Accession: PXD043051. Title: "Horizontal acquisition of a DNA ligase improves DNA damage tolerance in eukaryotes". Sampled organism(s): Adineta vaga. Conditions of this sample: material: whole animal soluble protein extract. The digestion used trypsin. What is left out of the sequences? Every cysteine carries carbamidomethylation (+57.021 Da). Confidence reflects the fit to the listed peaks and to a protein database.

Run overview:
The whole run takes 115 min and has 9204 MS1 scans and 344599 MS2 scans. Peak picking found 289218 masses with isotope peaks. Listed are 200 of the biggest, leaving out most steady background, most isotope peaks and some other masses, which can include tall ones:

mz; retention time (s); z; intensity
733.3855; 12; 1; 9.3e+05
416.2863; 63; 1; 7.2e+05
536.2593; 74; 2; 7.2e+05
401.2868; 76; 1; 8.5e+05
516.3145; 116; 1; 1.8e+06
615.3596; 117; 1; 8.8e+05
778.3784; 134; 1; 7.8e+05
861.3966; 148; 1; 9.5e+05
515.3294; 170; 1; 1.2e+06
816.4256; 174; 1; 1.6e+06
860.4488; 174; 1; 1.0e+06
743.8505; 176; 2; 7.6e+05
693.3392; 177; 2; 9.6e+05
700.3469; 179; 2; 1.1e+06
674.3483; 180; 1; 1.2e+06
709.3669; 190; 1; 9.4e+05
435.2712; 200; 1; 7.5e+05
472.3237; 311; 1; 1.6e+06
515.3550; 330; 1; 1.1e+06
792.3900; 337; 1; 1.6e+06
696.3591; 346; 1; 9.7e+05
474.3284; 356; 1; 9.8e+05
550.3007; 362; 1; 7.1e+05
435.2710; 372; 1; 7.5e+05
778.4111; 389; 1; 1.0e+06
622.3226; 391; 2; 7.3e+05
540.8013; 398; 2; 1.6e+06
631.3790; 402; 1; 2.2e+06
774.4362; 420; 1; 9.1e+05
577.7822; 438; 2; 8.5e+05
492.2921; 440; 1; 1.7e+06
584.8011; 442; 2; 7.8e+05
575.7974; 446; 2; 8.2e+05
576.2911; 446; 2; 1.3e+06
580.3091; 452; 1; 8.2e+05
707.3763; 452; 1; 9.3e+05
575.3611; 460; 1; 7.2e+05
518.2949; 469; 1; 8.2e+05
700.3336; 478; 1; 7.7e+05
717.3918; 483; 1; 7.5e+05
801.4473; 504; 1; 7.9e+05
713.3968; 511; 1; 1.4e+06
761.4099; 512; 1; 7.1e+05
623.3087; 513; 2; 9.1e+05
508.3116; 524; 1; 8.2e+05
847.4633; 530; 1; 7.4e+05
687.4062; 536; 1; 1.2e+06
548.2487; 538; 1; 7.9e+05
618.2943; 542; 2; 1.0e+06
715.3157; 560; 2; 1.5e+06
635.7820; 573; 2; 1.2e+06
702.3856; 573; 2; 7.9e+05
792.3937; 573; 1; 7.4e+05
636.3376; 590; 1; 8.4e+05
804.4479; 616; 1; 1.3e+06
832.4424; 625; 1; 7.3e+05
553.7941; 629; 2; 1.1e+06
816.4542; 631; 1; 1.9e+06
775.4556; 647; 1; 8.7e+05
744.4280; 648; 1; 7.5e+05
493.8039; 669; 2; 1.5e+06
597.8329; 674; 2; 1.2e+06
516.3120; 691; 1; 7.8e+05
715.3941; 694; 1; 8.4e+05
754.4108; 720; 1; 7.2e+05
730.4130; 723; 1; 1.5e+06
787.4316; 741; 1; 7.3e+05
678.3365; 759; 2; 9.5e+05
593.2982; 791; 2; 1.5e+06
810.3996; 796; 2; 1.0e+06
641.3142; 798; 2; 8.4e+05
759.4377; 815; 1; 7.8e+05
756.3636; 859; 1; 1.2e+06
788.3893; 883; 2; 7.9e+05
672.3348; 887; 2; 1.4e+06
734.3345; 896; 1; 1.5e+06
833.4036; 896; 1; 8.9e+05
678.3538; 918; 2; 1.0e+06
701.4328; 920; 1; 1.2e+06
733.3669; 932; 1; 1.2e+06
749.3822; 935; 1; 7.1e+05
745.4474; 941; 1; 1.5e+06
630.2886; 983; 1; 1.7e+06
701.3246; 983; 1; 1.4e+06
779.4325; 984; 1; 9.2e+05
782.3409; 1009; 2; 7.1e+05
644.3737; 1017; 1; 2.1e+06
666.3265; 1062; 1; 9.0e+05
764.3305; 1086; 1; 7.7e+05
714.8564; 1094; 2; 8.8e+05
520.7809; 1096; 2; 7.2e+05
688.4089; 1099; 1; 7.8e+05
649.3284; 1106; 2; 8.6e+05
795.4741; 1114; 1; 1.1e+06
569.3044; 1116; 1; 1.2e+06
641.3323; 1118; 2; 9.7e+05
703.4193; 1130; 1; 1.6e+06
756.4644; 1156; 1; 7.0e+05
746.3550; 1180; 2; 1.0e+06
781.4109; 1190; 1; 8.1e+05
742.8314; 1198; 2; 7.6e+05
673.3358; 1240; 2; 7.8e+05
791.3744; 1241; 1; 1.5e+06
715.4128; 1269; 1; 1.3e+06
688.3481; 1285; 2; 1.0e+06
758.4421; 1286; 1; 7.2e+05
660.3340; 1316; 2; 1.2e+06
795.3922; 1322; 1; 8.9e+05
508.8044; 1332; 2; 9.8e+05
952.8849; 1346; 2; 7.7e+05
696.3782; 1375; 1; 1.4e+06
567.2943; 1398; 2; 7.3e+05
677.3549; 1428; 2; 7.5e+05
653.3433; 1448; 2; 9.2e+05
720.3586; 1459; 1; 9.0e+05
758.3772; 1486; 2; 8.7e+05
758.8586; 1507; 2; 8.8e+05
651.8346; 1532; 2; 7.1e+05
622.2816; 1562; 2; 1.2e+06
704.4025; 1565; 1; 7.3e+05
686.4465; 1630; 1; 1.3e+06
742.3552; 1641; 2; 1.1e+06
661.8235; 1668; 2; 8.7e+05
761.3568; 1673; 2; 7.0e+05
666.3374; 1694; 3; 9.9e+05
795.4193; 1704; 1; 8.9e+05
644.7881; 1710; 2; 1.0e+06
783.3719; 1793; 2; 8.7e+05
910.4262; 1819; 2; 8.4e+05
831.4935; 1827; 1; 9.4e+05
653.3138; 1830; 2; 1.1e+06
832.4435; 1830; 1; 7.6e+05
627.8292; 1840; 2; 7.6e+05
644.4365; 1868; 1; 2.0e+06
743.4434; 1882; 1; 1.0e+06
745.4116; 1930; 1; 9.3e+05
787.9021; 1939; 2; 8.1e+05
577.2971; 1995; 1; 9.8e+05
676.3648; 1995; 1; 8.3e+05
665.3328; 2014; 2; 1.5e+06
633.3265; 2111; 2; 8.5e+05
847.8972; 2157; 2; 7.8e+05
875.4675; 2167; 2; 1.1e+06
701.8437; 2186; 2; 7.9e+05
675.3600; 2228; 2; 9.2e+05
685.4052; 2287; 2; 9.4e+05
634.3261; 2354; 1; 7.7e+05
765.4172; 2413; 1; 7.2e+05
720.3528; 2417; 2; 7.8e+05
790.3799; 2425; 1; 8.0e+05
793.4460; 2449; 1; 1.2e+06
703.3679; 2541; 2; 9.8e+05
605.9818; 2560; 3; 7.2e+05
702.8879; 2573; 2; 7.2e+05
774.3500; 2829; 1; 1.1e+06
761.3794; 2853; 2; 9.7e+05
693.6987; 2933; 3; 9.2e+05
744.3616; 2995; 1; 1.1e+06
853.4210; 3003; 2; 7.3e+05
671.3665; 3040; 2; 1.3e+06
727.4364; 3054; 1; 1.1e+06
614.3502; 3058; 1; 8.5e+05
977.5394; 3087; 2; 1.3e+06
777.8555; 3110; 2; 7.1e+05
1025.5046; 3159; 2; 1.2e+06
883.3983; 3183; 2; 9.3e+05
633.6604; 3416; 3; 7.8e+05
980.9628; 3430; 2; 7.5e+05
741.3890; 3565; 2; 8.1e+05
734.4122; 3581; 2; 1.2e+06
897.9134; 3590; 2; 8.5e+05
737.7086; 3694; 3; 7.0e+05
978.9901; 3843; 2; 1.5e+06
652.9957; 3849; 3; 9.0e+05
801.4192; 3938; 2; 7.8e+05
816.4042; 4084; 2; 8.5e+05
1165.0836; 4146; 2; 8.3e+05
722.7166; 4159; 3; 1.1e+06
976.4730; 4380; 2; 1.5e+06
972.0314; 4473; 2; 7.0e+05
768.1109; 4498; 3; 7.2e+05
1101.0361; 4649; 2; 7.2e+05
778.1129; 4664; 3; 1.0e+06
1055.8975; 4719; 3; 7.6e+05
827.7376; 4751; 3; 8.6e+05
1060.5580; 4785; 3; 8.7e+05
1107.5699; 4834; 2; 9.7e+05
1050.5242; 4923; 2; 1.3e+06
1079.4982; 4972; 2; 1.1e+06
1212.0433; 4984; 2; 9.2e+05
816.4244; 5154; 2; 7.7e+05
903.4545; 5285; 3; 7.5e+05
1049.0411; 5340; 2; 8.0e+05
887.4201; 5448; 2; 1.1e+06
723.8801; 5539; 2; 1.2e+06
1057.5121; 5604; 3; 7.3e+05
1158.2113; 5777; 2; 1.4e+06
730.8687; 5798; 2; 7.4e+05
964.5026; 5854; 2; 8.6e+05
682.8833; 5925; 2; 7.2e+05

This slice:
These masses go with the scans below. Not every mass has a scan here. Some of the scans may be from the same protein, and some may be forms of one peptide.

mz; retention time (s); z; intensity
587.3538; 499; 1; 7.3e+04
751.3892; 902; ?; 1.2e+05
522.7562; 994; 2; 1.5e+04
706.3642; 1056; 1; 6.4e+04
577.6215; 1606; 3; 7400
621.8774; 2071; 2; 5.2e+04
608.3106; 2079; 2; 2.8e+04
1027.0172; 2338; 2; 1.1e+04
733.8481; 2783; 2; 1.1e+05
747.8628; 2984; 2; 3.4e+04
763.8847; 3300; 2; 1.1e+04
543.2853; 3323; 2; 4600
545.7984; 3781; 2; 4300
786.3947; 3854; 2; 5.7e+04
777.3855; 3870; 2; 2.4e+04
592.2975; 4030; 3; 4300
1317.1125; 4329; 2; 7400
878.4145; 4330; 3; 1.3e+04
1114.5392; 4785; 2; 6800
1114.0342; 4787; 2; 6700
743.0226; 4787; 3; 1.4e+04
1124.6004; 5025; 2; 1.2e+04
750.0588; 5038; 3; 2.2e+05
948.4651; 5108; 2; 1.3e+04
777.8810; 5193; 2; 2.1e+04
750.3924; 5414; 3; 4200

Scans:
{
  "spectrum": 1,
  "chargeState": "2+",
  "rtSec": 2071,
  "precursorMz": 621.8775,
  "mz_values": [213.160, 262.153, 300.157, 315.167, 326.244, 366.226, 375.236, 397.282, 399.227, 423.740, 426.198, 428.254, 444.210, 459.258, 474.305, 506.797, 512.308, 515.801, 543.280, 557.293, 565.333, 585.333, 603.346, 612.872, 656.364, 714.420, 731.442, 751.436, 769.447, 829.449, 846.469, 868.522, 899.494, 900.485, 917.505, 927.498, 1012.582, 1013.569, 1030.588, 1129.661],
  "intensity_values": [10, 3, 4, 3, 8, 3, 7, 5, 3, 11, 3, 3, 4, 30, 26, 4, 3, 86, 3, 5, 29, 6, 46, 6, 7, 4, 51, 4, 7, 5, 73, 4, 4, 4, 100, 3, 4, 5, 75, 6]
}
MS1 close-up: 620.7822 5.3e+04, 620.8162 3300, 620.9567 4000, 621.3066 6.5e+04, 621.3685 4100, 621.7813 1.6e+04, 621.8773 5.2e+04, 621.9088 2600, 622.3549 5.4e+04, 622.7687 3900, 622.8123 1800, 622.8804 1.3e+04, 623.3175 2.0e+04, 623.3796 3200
Plausible peptides: {"LVIADKEVISR": "99%"}
Source protein: Uncharacterized protein (EDS130_LOCUS22601, A0A813Q7R1, Adineta ricciae)
Peak assignments: 917.505 y8 | 515.801 y9^2+ | 1030.588 y9 | 846.469 y7 | 731.442 y6 | 603.346 y5 | 459.258 y8^2+ | 565.333 y10^2+ | 474.305 y4 | 423.740 y7^2+ | 213.160 b2 | 326.244 b3 | 375.236 y3 | 769.447 b7 | 1129.661 y10 | 585.333 y5-H2O | 612.872 precursor-H2O^2+ | 829.449 y7-NH3 | 1013.569 y9-NH3 | 397.282 b4 | 506.797 y9-H2O^2+ | 444.210 ADKE internal | 900.485 y8-NH3 | 899.494 y8-H2O | 300.157 IAD internal | 714.420 y6-NH3 | 1012.582 y9-H2O | 751.436 b7-H2O | 868.522 b8 | 512.308 b5 | 262.153 y2 | 399.227 VIAD internal | 366.226 y6^2+ | 315.167 ADK internal | 428.254 IADK internal

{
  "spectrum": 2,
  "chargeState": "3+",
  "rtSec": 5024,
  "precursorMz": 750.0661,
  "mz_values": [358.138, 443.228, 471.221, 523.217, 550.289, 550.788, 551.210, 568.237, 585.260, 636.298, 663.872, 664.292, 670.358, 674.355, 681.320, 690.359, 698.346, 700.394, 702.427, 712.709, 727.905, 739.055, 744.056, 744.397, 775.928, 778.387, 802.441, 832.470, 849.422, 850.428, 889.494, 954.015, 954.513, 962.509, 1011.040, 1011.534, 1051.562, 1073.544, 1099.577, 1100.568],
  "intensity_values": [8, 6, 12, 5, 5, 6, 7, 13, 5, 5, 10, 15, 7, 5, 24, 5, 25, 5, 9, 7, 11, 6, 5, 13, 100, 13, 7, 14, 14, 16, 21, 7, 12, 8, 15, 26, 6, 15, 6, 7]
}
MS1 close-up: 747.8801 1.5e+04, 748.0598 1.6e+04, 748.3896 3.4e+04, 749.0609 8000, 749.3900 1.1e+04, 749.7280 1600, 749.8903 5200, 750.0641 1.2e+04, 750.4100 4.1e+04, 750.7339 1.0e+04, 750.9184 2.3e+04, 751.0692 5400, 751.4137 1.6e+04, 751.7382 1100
Plausible peptides: {"LNNENLPGALIHLAGMAATATR": "90%"}
Source protein: Uncharacterized protein (EDS130_LOCUS22601, A0A813Q7R1, Adineta ricciae)
Peak assignments: 775.928 y16^2+ | 1011.534 y20^2+ isotope | 698.346 b6 | 681.320 b6-NH3 | 889.494 y18^2+ | 1011.040 y20^2+ | 832.470 y17^2+ | 849.422 y9 | 744.397 precursor-NH3^3+ | 778.387 y8 | 568.237 b5-NH3 | 954.513 y19^2+ isotope | 471.221 b4 | 962.509 y10 | 358.138 NNE internal | 954.015 y19^2+ | 670.358 a6 | 443.228 a4 | 1099.577 y11 | 550.788 y11^2+ isotope | 550.289 y11^2+ | 700.394 b13^2+ | 744.056 precursor-H2O^3+ | 585.260 b5 | 674.355 y20^3+

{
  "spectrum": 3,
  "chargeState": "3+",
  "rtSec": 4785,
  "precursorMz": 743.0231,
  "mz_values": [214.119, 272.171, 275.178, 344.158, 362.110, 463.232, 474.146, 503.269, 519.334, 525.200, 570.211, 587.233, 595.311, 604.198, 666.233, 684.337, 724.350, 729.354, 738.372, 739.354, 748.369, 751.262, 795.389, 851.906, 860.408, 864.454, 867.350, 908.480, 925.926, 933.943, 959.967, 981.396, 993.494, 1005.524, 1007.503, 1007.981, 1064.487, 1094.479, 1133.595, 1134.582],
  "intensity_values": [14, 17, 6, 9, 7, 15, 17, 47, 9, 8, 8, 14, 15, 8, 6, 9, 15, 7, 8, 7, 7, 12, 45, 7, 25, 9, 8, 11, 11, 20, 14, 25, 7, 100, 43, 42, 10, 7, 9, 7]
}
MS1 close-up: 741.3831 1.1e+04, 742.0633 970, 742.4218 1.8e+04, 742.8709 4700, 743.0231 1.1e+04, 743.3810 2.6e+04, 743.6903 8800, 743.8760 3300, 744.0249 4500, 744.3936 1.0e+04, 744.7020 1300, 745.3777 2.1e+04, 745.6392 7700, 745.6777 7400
Plausible peptides: {"VNFFDDQ(+0.98)NLQPLAEWHPR": "50%", "VNFFDDQN(+0.98)LQPLAEWHPR": "45%"}
The peaks do not settle the modification site.
Source protein: Uncharacterized protein (VCS650_LOCUS28526, A0A815AA08, Adineta steineri)
Peak assignments (best match): 1005.524 y8 | 503.269 y8^2+ | 795.389 y6 | 860.408 y14^2+ | 981.396 b8 | 933.943 y15^2+ | 272.171 y2 | 474.146 DDQ(+0.98)N internal | 724.350 y5 | 595.311 y4 | 214.119 b2 | 908.480 y7 | 1064.487 y17^2+ | 1133.595 y9 | 344.158 b3-NH3 | 525.200 FFDD internal | 867.350 b7 | 851.906 y14-NH3^2+ | 1094.479 b9

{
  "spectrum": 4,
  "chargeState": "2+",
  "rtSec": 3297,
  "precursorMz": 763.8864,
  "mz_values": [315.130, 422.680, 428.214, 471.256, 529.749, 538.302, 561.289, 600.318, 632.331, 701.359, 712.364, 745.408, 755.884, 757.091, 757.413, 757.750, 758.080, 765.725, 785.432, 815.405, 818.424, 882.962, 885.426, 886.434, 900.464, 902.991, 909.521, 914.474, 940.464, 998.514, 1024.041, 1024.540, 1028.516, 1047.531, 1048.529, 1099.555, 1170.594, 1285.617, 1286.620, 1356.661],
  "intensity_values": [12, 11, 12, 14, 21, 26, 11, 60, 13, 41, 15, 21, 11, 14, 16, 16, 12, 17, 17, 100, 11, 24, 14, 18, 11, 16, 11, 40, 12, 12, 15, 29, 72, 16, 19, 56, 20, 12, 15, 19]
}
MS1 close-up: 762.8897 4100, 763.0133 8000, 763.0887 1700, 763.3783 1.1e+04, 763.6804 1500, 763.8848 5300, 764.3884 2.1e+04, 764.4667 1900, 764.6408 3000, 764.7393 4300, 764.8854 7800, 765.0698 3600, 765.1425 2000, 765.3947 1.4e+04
Plausible peptides: {"GIADAANVNYYSIR": "99%"}
Source protein: Uncharacterized protein (VCS650_LOCUS28526, A0A815AA08, Adineta steineri)
Peak assignments: 815.405 y6 | 1028.516 y8 | 1099.555 y9 | 701.359 y5 | 914.474 y7 | 538.302 y4 | 1170.594 y10 | 1356.661 y12 | 712.364 b8 | 1286.620 y11 isotope | 1285.617 y11 | 428.214 b5
Probably co-isolated: MIENGIKPVYVFDGKPPQMK [z=3] - 600.318 y5 | 785.432 y7 | 900.464 y8 | 1047.531 y9

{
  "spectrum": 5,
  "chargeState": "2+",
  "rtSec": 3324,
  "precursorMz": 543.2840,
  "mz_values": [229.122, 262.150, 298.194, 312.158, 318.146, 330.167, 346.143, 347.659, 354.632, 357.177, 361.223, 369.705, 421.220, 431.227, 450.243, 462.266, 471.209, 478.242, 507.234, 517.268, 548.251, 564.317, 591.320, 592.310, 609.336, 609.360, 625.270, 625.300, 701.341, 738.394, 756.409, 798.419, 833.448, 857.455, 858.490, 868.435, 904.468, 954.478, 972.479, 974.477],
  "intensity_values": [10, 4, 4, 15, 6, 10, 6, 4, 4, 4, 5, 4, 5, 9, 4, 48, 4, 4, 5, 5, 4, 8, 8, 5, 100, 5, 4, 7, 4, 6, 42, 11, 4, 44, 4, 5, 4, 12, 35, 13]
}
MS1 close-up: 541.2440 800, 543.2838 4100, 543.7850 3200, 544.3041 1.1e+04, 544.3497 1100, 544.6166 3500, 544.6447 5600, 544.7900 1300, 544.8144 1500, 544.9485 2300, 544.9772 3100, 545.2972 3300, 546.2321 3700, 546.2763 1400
Plausible peptides: {"LDTFFSISR": "99%"}
Source protein: Uncharacterized protein (OXD698_LOCUS33494, A0A819SRR8, Adineta steineri)
Peak assignments: 609.336 y5 | 462.266 y4 | 857.455 y7 | 756.409 y6 | 972.479 y8 | 312.158 b3-H2O | 954.478 y8-H2O | 229.122 b2 | 330.167 b3 | 591.320 y5-H2O | 738.394 y6-H2O | 592.310 y5-NH3 | 262.150 y2 | 369.705 y6-H2O^2+

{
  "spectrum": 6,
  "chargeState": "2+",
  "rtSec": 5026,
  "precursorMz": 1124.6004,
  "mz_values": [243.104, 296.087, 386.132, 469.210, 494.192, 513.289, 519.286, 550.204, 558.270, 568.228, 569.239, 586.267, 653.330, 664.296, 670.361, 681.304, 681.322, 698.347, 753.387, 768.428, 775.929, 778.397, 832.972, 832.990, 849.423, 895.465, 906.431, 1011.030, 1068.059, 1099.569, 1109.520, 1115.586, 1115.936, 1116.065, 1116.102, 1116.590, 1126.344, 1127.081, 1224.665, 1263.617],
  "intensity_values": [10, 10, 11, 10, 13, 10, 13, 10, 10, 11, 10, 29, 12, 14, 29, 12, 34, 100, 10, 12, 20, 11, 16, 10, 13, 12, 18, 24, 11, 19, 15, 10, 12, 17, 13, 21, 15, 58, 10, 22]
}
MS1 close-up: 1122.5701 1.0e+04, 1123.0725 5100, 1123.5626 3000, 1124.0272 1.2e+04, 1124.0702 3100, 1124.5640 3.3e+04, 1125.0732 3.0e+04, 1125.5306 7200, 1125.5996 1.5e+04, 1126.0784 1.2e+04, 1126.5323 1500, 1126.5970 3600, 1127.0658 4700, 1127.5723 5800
Same neutral mass as scan 2, at another charge and at about the same time. The peaks in common include scan 2's b6, y8, y9, y11, y16^2+ and y20^2+.
Plausible peptides: {"LNNENLPGALIHLAGMAATATR": "90%"}
Source protein: Uncharacterized protein (EDS130_LOCUS22601, A0A813Q7R1, Adineta ricciae)
Peak assignments: 698.347 b6 | 681.322 b6-NH3 | 1011.030 y20^2+ | 775.929 y16^2+ | 1099.569 y11 | 906.431 b9-NH3 | 1116.065 precursor-NH3^2+ | 849.423 y9 | 519.286 y5 | 1068.059 y21^2+ | 568.228 b5-NH3 | 778.397 y8 | 1115.586 precursor-H2O^2+

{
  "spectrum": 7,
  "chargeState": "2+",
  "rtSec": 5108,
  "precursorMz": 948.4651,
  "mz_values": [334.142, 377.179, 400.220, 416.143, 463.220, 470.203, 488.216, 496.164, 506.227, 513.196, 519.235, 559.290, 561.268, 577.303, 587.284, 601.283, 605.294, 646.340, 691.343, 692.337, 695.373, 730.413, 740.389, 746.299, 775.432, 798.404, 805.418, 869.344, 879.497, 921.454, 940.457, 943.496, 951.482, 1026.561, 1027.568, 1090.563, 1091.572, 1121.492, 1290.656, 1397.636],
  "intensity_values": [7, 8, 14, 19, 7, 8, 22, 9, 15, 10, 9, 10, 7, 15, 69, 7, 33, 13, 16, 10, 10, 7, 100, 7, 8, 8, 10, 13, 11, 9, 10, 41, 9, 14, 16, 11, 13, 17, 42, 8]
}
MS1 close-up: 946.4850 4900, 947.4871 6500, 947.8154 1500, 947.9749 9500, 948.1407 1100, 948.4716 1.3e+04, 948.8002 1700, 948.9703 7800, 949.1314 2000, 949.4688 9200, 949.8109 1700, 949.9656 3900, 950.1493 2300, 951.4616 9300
Plausible peptides: {"LTNAVYLGMDWLCPSR": "85%", "anything else": "15%"}
Source protein: a variant or close relative of Uncharacterized protein (VCS650_LOCUS28526, A0A815AA08, Adineta steineri)
Peak assignments: 1121.492 y9 | 400.220 b4 | 519.235 y4 | 1397.636 y11 | 775.432 b7
Probably co-isolated: ADNDPPMQFTETFLLR [z=2] - 416.143 b4 | 513.196 b5 | 869.344 b8 | 879.497 y7 | 1026.561 y8

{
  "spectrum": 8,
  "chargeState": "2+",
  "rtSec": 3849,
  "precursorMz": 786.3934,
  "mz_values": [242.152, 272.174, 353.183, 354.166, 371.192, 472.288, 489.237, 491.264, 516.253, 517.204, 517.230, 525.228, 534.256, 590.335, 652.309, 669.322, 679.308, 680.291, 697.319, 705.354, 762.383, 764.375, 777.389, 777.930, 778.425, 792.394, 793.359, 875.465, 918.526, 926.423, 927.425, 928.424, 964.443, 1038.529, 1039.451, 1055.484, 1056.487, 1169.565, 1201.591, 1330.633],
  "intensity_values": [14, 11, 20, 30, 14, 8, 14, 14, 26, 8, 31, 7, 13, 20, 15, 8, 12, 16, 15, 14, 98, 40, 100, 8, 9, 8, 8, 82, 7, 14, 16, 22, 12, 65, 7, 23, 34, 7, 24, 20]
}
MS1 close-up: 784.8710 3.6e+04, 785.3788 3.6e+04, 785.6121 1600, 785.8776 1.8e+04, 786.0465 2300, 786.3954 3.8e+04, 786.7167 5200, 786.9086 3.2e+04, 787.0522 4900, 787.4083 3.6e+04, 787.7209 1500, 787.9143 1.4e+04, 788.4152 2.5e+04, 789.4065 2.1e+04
Plausible peptides: {"QIEYYLGDVNMVK": "99%"}
Source protein: Uncharacterized protein (EDS130_LOCUS22601, A0A813Q7R1, Adineta ricciae)
Peak assignments: 777.389 precursor-H2O^2+ | 762.383 y7 | 875.465 y8 | 1038.529 y9 | 517.230 b4-NH3 | 354.166 b3-NH3 | 1201.591 y10 | 1330.633 y11 | 353.183 y6^2+ | 590.335 y5 | 680.291 b5-NH3 | 697.319 b5 | 371.192 b3 | 242.152 b2 | 491.264 y4 | 705.354 y6 | 534.256 b4 | 964.443 b8-H2O | 679.308 b5-H2O | 792.394 b6-H2O | 669.322 a5

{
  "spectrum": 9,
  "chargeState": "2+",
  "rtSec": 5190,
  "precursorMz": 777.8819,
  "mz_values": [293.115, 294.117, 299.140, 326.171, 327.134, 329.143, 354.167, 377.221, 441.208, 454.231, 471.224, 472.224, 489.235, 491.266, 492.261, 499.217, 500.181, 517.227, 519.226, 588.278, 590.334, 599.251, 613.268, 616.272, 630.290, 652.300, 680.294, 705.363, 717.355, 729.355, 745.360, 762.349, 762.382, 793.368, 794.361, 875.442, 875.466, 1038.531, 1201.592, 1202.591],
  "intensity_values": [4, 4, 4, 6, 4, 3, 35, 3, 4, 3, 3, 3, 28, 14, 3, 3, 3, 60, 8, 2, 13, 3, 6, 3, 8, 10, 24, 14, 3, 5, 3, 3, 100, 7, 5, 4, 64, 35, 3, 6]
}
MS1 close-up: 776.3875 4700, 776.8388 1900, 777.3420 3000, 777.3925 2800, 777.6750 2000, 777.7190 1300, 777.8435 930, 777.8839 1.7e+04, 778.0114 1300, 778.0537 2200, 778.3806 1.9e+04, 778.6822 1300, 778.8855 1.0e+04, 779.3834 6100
Relative to scan 8, this peptide measures about 17.02 Da lighter. Recurring here: that scan's y4, y5, y6, y7, y8, y9 and y10. Shifted by that mass: that scan's b3 to 354.167, b4 to 517.227, b5 to 680.294.
Plausible peptides: {"(-17.03)-QIEYYLGDVNMVK": "99%"}
Source protein: Uncharacterized protein (EDS130_LOCUS22601, A0A813Q7R1, Adineta ricciae)
Peak assignments: 762.382 y7 | 875.466 y8 | 517.227 b4 | 354.167 b3 | 1038.531 y9 | 489.235 a4 | 680.294 b5 | 491.266 y4 | 705.363 y6 | 590.334 y5 | 652.300 a5 | 326.171 a3 | 327.134 YY internal | 293.115 EY internal | 299.140 YY-CO internal | 745.360 y7-NH3 | 499.217 b4-H2O | 377.221 y3 | 1201.592 y10 | 329.143 DVN internal

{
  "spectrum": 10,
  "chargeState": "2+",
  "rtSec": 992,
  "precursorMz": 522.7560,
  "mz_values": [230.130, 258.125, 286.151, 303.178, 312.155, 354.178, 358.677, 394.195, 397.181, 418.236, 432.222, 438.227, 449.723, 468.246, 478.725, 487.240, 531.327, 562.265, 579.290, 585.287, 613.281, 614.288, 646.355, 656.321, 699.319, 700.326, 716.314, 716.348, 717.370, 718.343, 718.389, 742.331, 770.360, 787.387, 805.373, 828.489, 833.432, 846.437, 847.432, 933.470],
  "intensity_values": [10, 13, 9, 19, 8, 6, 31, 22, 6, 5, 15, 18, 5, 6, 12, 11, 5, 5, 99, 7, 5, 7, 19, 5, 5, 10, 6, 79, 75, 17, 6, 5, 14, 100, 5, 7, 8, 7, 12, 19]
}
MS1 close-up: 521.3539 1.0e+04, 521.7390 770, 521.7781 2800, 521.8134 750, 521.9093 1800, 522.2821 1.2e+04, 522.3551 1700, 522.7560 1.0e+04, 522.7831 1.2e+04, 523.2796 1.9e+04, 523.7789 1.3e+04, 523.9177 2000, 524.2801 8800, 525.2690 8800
Plausible peptides: {"AWAHFEQR": "99%"}
Source protein: Uncharacterized protein (VCS650_LOCUS28526, A0A815AA08, Adineta steineri)
Peak assignments: 787.387 y6 | 579.290 y4 | 716.348 y5 | 358.677 y5^2+ | 394.195 y6^2+ | 303.178 y2 | 432.222 y3 | 770.360 y6-NH3 | 258.125 b2 | 478.725 y7-NH3^2+ | 487.240 y7^2+ | 230.130 a2 | 286.151 y2-NH3 | 613.281 b5 | 562.265 y4-NH3 | 742.331 b6 | 699.319 y5-NH3

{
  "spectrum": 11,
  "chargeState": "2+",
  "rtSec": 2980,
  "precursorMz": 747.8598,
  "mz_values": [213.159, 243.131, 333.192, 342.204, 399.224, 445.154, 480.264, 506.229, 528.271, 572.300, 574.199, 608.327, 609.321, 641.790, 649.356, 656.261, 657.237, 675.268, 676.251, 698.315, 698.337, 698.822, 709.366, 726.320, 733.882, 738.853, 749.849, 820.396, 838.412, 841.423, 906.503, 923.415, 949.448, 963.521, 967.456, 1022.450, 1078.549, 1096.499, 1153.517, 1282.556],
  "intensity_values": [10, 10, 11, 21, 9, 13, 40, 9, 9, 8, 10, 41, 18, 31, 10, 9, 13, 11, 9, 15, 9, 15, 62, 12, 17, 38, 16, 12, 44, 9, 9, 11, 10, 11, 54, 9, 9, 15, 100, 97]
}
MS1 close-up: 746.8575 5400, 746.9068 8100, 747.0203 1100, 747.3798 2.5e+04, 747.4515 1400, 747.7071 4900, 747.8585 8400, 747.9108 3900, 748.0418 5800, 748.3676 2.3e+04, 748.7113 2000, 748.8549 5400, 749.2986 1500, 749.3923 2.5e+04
Plausible peptides: not identified

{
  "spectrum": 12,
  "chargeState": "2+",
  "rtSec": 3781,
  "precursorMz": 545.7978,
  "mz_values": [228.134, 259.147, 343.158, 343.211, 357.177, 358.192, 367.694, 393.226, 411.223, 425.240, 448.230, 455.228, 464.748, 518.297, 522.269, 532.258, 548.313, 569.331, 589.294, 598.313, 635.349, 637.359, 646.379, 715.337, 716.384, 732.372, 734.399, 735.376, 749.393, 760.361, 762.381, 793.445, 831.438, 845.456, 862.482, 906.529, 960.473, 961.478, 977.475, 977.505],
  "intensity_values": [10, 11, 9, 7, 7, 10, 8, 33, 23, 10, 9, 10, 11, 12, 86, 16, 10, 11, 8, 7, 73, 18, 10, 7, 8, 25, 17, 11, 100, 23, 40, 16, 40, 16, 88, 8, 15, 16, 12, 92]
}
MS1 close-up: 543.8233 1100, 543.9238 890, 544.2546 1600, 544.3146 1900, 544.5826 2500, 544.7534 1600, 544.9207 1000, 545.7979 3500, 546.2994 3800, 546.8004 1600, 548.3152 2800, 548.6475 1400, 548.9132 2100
Plausible peptides: {"IDLNIEFAR": "99%"}
Source protein: Uncharacterized protein (VCS650_LOCUS28526, A0A815AA08, Adineta steineri)
Peak assignments: 749.393 y6 | 977.505 y8 | 862.482 y7 | 522.269 y4 | 635.349 y5 | 393.226 y3 | 732.372 y6-NH3 | 961.478 y8-NH3 isotope | 960.473 y8-NH3 | 569.331 b5 | 228.134 LN internal | 357.177 NIE internal

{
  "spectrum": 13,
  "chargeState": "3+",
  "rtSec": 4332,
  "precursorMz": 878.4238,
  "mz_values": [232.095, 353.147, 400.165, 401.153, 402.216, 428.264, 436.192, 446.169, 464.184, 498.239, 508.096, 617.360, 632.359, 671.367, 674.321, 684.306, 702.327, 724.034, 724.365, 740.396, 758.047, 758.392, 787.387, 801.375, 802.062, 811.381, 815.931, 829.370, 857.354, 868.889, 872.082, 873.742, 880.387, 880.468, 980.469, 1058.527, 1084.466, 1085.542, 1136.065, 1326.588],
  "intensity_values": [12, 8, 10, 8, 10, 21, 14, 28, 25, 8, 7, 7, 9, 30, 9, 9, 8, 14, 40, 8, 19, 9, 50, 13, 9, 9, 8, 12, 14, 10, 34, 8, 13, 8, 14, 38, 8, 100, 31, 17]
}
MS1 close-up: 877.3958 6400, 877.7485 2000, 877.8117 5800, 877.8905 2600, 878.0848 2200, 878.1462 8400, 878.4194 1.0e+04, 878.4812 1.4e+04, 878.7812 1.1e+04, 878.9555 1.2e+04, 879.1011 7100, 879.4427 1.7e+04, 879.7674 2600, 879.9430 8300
Plausible peptides: {"SGSMTPLSCYAHPFELTHLESLR": "90%"}
Source protein: Ankyrin (EDS130_LOCUS17704, A0A814KWN2, Adineta ricciae)
Peak assignments: 1085.542 y18^2+ | 1136.065 y19^2+ | 671.367 y11^2+ | 446.169 b5-H2O | 464.184 b5 | 980.469 y16^2+ | 232.095 b3 | 674.321 b7 | 617.360 y5

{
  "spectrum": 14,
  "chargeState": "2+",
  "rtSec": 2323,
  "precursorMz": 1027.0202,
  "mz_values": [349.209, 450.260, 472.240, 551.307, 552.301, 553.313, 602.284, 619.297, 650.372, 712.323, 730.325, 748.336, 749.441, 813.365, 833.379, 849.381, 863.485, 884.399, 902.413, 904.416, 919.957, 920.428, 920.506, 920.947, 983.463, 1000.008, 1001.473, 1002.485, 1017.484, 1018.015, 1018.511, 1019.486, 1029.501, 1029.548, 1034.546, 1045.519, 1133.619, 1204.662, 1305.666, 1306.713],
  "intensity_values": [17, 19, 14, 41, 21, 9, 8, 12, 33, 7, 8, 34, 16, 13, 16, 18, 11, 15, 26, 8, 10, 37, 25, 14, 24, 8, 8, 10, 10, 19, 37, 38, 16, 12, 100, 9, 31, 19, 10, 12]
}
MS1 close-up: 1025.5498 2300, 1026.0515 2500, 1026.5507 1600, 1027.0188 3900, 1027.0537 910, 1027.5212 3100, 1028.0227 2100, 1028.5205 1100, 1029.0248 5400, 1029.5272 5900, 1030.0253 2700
Plausible peptides: no peptide assigned

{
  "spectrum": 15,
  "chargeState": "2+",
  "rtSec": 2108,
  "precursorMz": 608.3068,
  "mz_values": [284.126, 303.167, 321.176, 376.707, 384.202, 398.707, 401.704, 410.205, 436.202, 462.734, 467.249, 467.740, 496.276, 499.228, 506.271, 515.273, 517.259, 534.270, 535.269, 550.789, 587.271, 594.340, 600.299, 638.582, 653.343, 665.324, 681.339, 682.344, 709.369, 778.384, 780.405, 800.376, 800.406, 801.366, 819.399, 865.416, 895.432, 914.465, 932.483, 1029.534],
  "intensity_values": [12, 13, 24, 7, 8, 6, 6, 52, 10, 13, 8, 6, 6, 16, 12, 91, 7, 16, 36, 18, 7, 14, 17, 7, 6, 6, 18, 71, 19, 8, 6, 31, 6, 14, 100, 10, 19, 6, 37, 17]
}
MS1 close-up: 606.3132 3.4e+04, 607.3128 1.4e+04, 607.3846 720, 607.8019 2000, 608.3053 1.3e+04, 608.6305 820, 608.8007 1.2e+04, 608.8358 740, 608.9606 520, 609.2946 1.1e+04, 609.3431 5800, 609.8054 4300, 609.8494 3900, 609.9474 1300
Plausible peptides: {"DAPLHFVDSSK": "99%"}
Source protein: Ankyrin (EDS130_LOCUS17704, A0A814KWN2, Adineta ricciae)
Peak assignments: 819.399 y7 | 515.273 y9^2+ | 682.344 y6 | 410.205 y7^2+ | 932.483 y8 | 535.269 y5 | 321.176 y3 | 709.369 PLHFVD internal | 895.432 b8 | 550.789 y10^2+ | 681.339 b6 | 1029.534 y9 | 534.270 b5 | 499.228 HFVD internal | 594.340 PLHFV internal | 303.167 y3-H2O | 284.126 b3 | 506.271 y9-H2O^2+ | 436.202 y4 | 384.202 HFV internal | 517.259 y5-H2O | 653.343 a6 | 914.465 y8-H2O | 780.405 b7 | 665.324 y6-NH3

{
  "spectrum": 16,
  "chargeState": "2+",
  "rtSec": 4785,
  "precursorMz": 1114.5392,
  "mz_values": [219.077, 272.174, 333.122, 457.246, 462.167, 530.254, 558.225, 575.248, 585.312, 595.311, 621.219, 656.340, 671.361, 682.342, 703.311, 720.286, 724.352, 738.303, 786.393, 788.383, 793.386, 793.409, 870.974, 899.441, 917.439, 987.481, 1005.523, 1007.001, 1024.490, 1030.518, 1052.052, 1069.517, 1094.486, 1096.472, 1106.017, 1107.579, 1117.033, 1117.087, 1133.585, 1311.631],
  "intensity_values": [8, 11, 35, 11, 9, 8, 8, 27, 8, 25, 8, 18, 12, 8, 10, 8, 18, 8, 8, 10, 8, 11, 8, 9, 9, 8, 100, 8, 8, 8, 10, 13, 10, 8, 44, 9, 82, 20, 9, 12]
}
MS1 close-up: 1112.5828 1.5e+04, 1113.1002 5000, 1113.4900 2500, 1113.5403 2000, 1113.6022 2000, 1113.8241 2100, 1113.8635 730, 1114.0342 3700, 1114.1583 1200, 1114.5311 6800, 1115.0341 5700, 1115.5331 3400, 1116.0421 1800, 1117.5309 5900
Plausible peptides: {"VNFFDDQNLQPLAEWHPR selected as M+2": "25%", "VN(+0.98)FFDDQNLQPLAEWHPR selected as M+1": "25%", "VNFFDDQN(+0.98)LQPLAEWHPR selected as M+1": "20%", "VNFFDDQ(+0.98)NLQPLAEWHPR selected as M+1": "20%"}
Deamidation and a 13C precursor both add about 1 Da.
Source protein: Uncharacterized protein (VCS650_LOCUS28526, A0A815AA08, Adineta steineri)
Peak assignments (best match): 1005.523 y8 | 595.311 y4 | 724.352 y5 | 272.174 y2 | 1133.585 y9 | 738.303 b6 | 720.286 b6-H2O | 1007.001 y16^2+ | 793.386 y13-H2O^2+

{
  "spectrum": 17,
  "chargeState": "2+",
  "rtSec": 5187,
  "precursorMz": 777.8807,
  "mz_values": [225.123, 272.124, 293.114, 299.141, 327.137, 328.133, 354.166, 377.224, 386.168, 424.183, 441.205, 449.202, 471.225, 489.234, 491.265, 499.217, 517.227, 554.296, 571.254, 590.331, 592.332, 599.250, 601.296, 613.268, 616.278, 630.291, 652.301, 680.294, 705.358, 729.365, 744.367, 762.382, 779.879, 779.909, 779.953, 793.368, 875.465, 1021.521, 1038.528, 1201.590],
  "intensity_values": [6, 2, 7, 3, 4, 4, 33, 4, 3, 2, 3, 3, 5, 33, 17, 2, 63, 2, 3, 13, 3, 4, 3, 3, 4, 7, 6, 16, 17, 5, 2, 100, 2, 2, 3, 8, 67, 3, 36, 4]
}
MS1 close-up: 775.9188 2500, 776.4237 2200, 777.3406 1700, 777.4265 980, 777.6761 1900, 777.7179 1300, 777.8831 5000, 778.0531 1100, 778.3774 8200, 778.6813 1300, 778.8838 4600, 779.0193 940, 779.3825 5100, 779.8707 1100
The same precursor as scan 9 and at about the same time. Recurring here: that scan's y3, y4, y5, y6, y7, y8, y9 and y10.
Plausible peptides: {"(-17.03)-QIEYYLGDVNMVK": "99%"}
Source protein: Uncharacterized protein (EDS130_LOCUS22601, A0A813Q7R1, Adineta ricciae)
Peak assignments: 762.382 y7 | 875.465 y8 | 517.227 b4 | 1038.528 y9 | 354.166 b3 | 489.234 a4 | 491.265 y4 | 705.358 y6 | 680.294 b5 | 590.331 y5 | 793.368 b6 | 293.114 EY internal | 652.301 a5 | 225.123 b2 | 377.224 y3 | 1201.590 y10 | 449.202 YLGD internal | 386.168 GDVN internal | 601.296 y10^2+ | 744.367 y7-H2O | 272.124 GDV internal | 499.217 b4-H2O

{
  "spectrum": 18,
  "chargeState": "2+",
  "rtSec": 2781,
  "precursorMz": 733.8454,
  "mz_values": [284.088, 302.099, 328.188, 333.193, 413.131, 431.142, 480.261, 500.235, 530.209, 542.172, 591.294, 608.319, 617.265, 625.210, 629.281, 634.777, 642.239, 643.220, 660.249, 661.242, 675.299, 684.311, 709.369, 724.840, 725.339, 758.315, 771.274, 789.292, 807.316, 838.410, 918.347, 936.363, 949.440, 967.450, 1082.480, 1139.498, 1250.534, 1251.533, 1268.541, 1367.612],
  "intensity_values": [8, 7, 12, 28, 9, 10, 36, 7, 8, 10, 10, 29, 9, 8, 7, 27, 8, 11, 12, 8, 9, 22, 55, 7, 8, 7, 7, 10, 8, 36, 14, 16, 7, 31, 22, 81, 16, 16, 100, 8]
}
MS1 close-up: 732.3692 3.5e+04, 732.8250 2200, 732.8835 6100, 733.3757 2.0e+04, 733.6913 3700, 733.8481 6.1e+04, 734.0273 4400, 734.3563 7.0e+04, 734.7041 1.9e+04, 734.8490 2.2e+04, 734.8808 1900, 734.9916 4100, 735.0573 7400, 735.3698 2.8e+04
Plausible peptides: {"VVEGDEETQFWK": "99%"}
Source protein: Uncharacterized protein (EDS130_LOCUS22601, A0A813Q7R1, Adineta ricciae)
Peak assignments: 1268.541 y10 | 1139.498 y9 | 709.369 y5 | 838.410 y6 | 480.261 y3 | 967.450 y7 | 608.319 y4 | 333.193 y2 | 634.777 y10^2+ | 684.311 y11^2+ | 1082.480 y8 | 1250.534 y10-H2O | 1251.533 y10-H2O isotope | 328.188 b3 | 591.294 y4-NH3 | 431.142 EGDE internal | 675.299 y11-H2O^2+ | 1367.612 y11 | 284.088 EGD-H2O internal | 725.339 precursor-H2O^2+ isotope | 629.281 b6 | 758.315 b7 | 724.840 precursor-H2O^2+ | 302.099 EGD internal | 949.440 y7-H2O | 500.235 b5

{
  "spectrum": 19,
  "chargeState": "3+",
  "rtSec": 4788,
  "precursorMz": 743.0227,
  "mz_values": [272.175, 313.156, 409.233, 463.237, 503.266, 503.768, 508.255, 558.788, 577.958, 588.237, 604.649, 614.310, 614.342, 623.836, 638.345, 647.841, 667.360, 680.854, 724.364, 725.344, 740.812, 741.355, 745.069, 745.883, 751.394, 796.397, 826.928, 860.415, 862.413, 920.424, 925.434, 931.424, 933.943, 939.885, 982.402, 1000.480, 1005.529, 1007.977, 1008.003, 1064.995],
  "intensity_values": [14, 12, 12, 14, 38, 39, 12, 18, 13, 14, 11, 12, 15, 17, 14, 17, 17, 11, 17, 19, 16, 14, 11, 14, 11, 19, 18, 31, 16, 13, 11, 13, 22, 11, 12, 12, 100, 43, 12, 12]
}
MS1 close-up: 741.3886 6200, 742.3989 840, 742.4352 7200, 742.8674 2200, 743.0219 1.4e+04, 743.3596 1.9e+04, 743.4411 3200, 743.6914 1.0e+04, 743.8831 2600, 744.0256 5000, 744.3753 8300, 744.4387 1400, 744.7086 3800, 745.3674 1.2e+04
Plausible peptides: {"VNFFDDQ(+0.98)NLQPLAEWHPR": "50%", "VNFFDDQN(+0.98)LQPLAEWHPR": "35%", "anything else": "15%"}
The peaks do not settle the modification site.
Source protein: Uncharacterized protein (VCS650_LOCUS28526, A0A815AA08, Adineta steineri)
Peak assignments (best match): 1005.529 y8 | 503.768 y8^2+ isotope | 503.266 y8^2+ | 860.415 y14^2+ | 933.943 y15^2+ | 558.788 y9-NH3^2+ | 724.364 y5 | 623.836 y10^2+ | 272.175 y2 | 409.233 y3 | 508.255 b4 | 680.854 y11^2+ | 925.434 y15-NH3^2+

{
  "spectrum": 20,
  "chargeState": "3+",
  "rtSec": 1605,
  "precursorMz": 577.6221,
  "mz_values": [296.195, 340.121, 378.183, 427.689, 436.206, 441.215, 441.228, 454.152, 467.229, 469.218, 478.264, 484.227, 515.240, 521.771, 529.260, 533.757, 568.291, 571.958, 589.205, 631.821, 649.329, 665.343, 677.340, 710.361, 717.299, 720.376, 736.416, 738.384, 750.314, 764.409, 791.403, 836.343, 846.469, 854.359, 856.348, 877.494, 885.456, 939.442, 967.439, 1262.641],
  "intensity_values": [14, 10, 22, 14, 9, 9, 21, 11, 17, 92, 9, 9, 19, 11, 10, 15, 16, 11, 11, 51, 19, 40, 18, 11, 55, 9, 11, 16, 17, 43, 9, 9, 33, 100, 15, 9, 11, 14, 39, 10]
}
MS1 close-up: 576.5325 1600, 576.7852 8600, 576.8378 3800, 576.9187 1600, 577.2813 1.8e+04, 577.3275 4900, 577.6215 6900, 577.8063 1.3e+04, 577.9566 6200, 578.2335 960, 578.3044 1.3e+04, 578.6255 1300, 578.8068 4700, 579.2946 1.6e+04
Plausible peptides: {"FGFCDLNIVELFEK": "60%", "anything else": "40%"}
Source protein: NACHT domain-containing protein (EDS130_LOCUS34095, A0A815IAW8, Adineta ricciae), if the peptide is right
Peak assignments: 764.409 y6 | 665.343 y5 | 967.439 b8 | 877.494 y7 | 836.343 b7-H2O

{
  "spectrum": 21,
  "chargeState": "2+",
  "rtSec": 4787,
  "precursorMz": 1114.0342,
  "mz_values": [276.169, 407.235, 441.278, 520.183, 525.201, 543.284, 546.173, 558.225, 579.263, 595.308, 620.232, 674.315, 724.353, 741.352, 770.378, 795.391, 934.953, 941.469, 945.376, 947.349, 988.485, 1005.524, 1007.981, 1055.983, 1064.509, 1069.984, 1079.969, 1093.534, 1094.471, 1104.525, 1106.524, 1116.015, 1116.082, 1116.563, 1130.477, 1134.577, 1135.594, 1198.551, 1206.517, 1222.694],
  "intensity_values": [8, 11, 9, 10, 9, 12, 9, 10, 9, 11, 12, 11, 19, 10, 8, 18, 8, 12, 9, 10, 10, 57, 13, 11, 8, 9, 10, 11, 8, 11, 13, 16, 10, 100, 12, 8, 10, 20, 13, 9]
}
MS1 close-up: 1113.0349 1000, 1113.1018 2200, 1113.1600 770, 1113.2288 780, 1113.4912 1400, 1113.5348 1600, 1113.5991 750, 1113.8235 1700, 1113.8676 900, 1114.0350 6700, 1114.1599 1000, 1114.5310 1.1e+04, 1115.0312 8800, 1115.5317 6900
Plausible peptides: {"VN(+0.98)FFDDQNLQPLAEWHPR": "40%", "VNFFDDQ(+0.98)NLQPLAEWHPR": "20%", "VNFFDDQNLQ(+0.98)PLAEWHPR": "20%", "VNFFDDQN(+0.98)LQPLAEWHPR": "10%", "anything else": "10%"}
The peaks do not settle the modification site.
Source protein: Uncharacterized protein (VCS650_LOCUS28526, A0A815AA08, Adineta steineri)
Peak assignments (best match): 1116.563 y9-NH3 | 1005.524 y8 | 724.353 y5 | 795.391 y6 | 595.308 y4 | 1055.983 y17-NH3^2+ | 988.485 y8-NH3 | 525.201 N(+0.98)FFD internal | 1094.471 b9 | 1064.509 y17^2+

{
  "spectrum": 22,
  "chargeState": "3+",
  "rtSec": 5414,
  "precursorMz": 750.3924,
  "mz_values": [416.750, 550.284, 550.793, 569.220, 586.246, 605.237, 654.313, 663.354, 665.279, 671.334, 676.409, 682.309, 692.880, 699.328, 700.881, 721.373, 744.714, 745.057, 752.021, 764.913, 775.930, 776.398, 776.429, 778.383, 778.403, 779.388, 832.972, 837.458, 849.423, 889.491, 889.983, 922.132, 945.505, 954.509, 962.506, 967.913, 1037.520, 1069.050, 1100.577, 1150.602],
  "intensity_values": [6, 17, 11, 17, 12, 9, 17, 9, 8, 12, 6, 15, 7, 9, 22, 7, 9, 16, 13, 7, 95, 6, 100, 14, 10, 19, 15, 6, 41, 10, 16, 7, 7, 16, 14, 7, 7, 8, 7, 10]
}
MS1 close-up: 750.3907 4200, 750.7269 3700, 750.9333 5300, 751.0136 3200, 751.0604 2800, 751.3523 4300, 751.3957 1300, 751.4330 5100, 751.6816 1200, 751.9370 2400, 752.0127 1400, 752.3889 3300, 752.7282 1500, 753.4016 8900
Plausible peptides: {"LN(+0.98)NENLPGALIHLAGMAATATR": "35%", "LNNEN(+0.98)LPGALIHLAGMAATATR": "35%", "LNN(+0.98)ENLPGALIHLAGMAATATR": "20%", "anything else": "10%"}
The peaks do not settle the modification site.
Source protein: Uncharacterized protein (EDS130_LOCUS22601, A0A813Q7R1, Adineta ricciae)
Peak assignments (best match): 776.429 y16^2+ isotope | 775.930 y16^2+ | 849.423 y9 | 700.881 b13^2+ | 569.220 b5-NH3 | 550.284 y11^2+ | 682.309 b6-NH3 | 778.383 y8 | 962.506 y10 | 671.334 a6 | 586.246 b5 | 1150.602 b11 | 889.491 y18^2+ | 699.328 b6 | 744.714 precursor-NH3^3+ | 945.505 y19-NH3^2+ | 721.373 y7 | 1037.520 b10 | 764.913 b15^2+

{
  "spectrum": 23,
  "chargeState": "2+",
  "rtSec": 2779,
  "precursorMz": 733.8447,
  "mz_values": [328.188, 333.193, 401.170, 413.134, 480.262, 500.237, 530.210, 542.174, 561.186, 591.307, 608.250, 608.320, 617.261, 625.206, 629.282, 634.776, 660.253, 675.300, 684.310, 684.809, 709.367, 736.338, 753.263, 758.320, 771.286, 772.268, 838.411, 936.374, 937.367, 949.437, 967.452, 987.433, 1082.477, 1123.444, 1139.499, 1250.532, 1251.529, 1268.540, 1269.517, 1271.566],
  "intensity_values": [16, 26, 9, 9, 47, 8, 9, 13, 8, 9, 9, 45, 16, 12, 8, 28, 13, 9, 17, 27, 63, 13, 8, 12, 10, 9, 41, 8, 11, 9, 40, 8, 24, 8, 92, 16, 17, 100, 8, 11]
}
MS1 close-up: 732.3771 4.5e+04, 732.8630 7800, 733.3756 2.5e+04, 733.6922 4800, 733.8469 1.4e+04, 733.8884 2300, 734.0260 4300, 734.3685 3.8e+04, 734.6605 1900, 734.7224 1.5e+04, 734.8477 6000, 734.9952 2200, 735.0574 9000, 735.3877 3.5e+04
Same precursor as scan 18 and at about the same time. Shared peaks include scan 18's y5, y6, y7, y8, y9, y10, y10^2+ and y11^2+.
Plausible peptides: {"VVEGDEETQFWK": "99%"}
Source protein: Uncharacterized protein (EDS130_LOCUS22601, A0A813Q7R1, Adineta ricciae)
Peak assignments: 1268.540 y10 | 1139.499 y9 | 709.367 y5 | 480.262 y3 | 608.320 y4 | 838.411 y6 | 967.452 y7 | 634.776 y10^2+ | 684.809 y11^2+ isotope | 333.193 y2 | 1082.477 y8 | 684.310 y11^2+ | 1251.529 y10-NH3 | 328.188 b3 | 1250.532 y10-H2O | 758.320 b7 | 675.300 y11-H2O^2+ | 949.437 y7-H2O | 401.170 VEGD internal | 500.237 b5 | 987.433 b9 | 629.282 b6

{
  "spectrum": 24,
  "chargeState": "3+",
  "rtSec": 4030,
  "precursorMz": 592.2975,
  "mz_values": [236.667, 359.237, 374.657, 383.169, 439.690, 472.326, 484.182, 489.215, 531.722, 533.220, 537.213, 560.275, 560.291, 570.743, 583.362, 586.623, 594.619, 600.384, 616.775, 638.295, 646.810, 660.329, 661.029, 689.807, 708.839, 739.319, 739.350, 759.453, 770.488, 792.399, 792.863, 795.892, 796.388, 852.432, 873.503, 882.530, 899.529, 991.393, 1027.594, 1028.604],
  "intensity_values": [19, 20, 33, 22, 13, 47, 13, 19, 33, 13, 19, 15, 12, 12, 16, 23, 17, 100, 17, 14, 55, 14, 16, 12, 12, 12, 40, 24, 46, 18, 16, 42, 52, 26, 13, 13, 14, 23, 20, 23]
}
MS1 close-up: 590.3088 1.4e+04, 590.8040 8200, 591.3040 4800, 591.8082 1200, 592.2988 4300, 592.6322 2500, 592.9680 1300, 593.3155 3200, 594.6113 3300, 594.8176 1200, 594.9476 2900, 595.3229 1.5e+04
Plausible peptides: {"AQTARHMSYEQIAIR": "25%", "anything else": "75%"}
Source protein: TUG ubiquitin-like domain-containing protein (OKA104_LOCUS580, A0A818G3H1, Adineta steineri), if the peptide is right
Peak assignments: 600.384 y5 | 796.388 b7 | 472.326 y4 | 852.432 y14^2+ | 586.623 precursor-NH3^3+ | 359.237 y3 | 236.667 y4^2+ | 792.399 b14-NH3^2+ | 583.362 y5-NH3 | 708.839 b12^2+

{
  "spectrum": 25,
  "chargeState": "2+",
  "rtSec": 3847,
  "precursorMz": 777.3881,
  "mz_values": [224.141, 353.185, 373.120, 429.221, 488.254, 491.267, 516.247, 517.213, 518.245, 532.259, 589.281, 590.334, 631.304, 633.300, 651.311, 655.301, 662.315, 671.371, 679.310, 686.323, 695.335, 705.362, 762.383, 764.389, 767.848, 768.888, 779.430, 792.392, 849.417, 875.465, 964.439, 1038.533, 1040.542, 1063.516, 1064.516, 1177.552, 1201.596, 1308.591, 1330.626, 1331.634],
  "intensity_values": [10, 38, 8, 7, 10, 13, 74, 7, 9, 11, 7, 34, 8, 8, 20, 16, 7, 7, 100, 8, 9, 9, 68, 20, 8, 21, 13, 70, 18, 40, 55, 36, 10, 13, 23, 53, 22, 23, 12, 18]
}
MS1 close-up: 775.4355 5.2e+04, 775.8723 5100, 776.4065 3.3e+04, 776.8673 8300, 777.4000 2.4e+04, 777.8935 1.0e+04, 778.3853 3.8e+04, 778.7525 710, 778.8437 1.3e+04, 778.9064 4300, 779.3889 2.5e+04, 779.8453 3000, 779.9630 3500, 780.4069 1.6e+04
Compared with scan 8, the neutral mass is about 18.01 Da lighter. Shared peaks include scan 8's y4, y5, y6, y7, y8, y9 and y10. Moved by the same mass: scan 8's b3 to 353.185, b4 to 516.247, b5 to 679.310.
Plausible peptides: {"QIE(-18.01)YYLGDVNMVK": "80%", "anything else": "20%"}
Source protein: Uncharacterized protein (EDS130_LOCUS22601, A0A813Q7R1, Adineta ricciae), if the peptide is right
Peak assignments: 679.310 b5 | 516.247 b4 | 792.392 b6 | 762.383 y7 | 964.439 b8 | 1177.552 b10 | 875.465 y8 | 353.185 b3 | 1038.533 y9 | 590.334 y5 | 1308.591 b11 | 1201.596 y10 | 651.311 a5 | 849.417 b7 | 1063.516 b9 | 491.267 y4 | 224.141 b2-H2O | 488.254 a4 | 705.362 y6

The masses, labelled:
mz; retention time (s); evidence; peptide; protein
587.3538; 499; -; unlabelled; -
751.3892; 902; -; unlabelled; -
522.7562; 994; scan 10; AWAHFEQR; Uncharacterized protein (A0A815AA08)
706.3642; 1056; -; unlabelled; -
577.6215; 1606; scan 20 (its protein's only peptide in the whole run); FGFCDLNIVELFEK (uncertain); NACHT domain-containing protein (A0A815IAW8), if the peptide is right (rests on one peptide)
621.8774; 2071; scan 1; LVIADKEVISR; Uncharacterized protein (A0A813Q7R1)
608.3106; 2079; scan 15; DAPLHFVDSSK; Ankyrin (A0A814KWN2)
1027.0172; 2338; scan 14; unlabelled; -
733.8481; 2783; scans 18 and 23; VVEGDEETQFWK; Uncharacterized protein (A0A813Q7R1)
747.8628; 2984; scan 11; unlabelled; -
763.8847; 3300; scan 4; GIADAANVNYYSIR; Uncharacterized protein (A0A815AA08)
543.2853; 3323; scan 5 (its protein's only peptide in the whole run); LDTFFSISR; Uncharacterized protein (A0A819SRR8) (rests on one peptide)
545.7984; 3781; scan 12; IDLNIEFAR; Uncharacterized protein (A0A815AA08)
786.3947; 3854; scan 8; QIEYYLGDVNMVK; Uncharacterized protein (A0A813Q7R1)
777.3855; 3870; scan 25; QIE(-18.01)YYLGDVNMVK (uncertain); Uncharacterized protein (A0A813Q7R1), if the peptide is right
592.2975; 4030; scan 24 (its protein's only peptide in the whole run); AQTARHMSYEQIAIR (only a guess); TUG ubiquitin-like domain-containing protein (A0A818G3H1), if the peptide is right (rests on one peptide)
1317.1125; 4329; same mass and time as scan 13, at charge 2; SGSMTPLSCYAHPFELTHLESLR; Ankyrin (A0A814KWN2)
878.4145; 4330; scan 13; SGSMTPLSCYAHPFELTHLESLR; Ankyrin (A0A814KWN2)
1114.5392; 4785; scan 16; VNFFDDQNLQPLAEWHPR selected as M+2 (uncertain); Uncharacterized protein (A0A815AA08)
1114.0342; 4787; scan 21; VN(+0.98)FFDDQNLQPLAEWHPR (site uncertain); Uncharacterized protein (A0A815AA08)
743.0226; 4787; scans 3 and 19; VNFFDDQ(+0.98)NLQPLAEWHPR (site uncertain); Uncharacterized protein (A0A815AA08)
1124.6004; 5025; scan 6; LNNENLPGALIHLAGMAATATR; Uncharacterized protein (A0A813Q7R1)
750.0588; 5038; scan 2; LNNENLPGALIHLAGMAATATR; Uncharacterized protein (A0A813Q7R1)
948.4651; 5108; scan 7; LTNAVYLGMDWLCPSR; a variant or close relative of Uncharacterized protein (A0A815AA08)
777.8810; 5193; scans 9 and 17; (-17.03)-QIEYYLGDVNMVK; Uncharacterized protein (A0A813Q7R1)
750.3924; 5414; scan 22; LN(+0.98)NENLPGALIHLAGMAATATR (site uncertain); Uncharacterized protein (A0A813Q7R1)

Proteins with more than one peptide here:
- Scans 1, 2, 6, 8, 9, 17, 18, 22 and 23: 4 peptides of Uncharacterized protein (EDS130_LOCUS22601, A0A813Q7R1, Adineta ricciae). These scans cover residues 84-96, 300-321 and 371-393 of its 461 residues. Scan 25 may belong here too.
- Scans 3, 4, 7, 10, 12, 16, 19 and 21: 5 peptides of Uncharacterized protein (VCS650_LOCUS28526, A0A815AA08, Adineta steineri) or of its close relatives.
- Scans 13 and 15: 2 peptides of Ankyrin (EDS130_LOCUS17704, A0A814KWN2, Adineta ricciae). These scans cover residues 1625-1635 and 1656-1678 of its 2411 residues.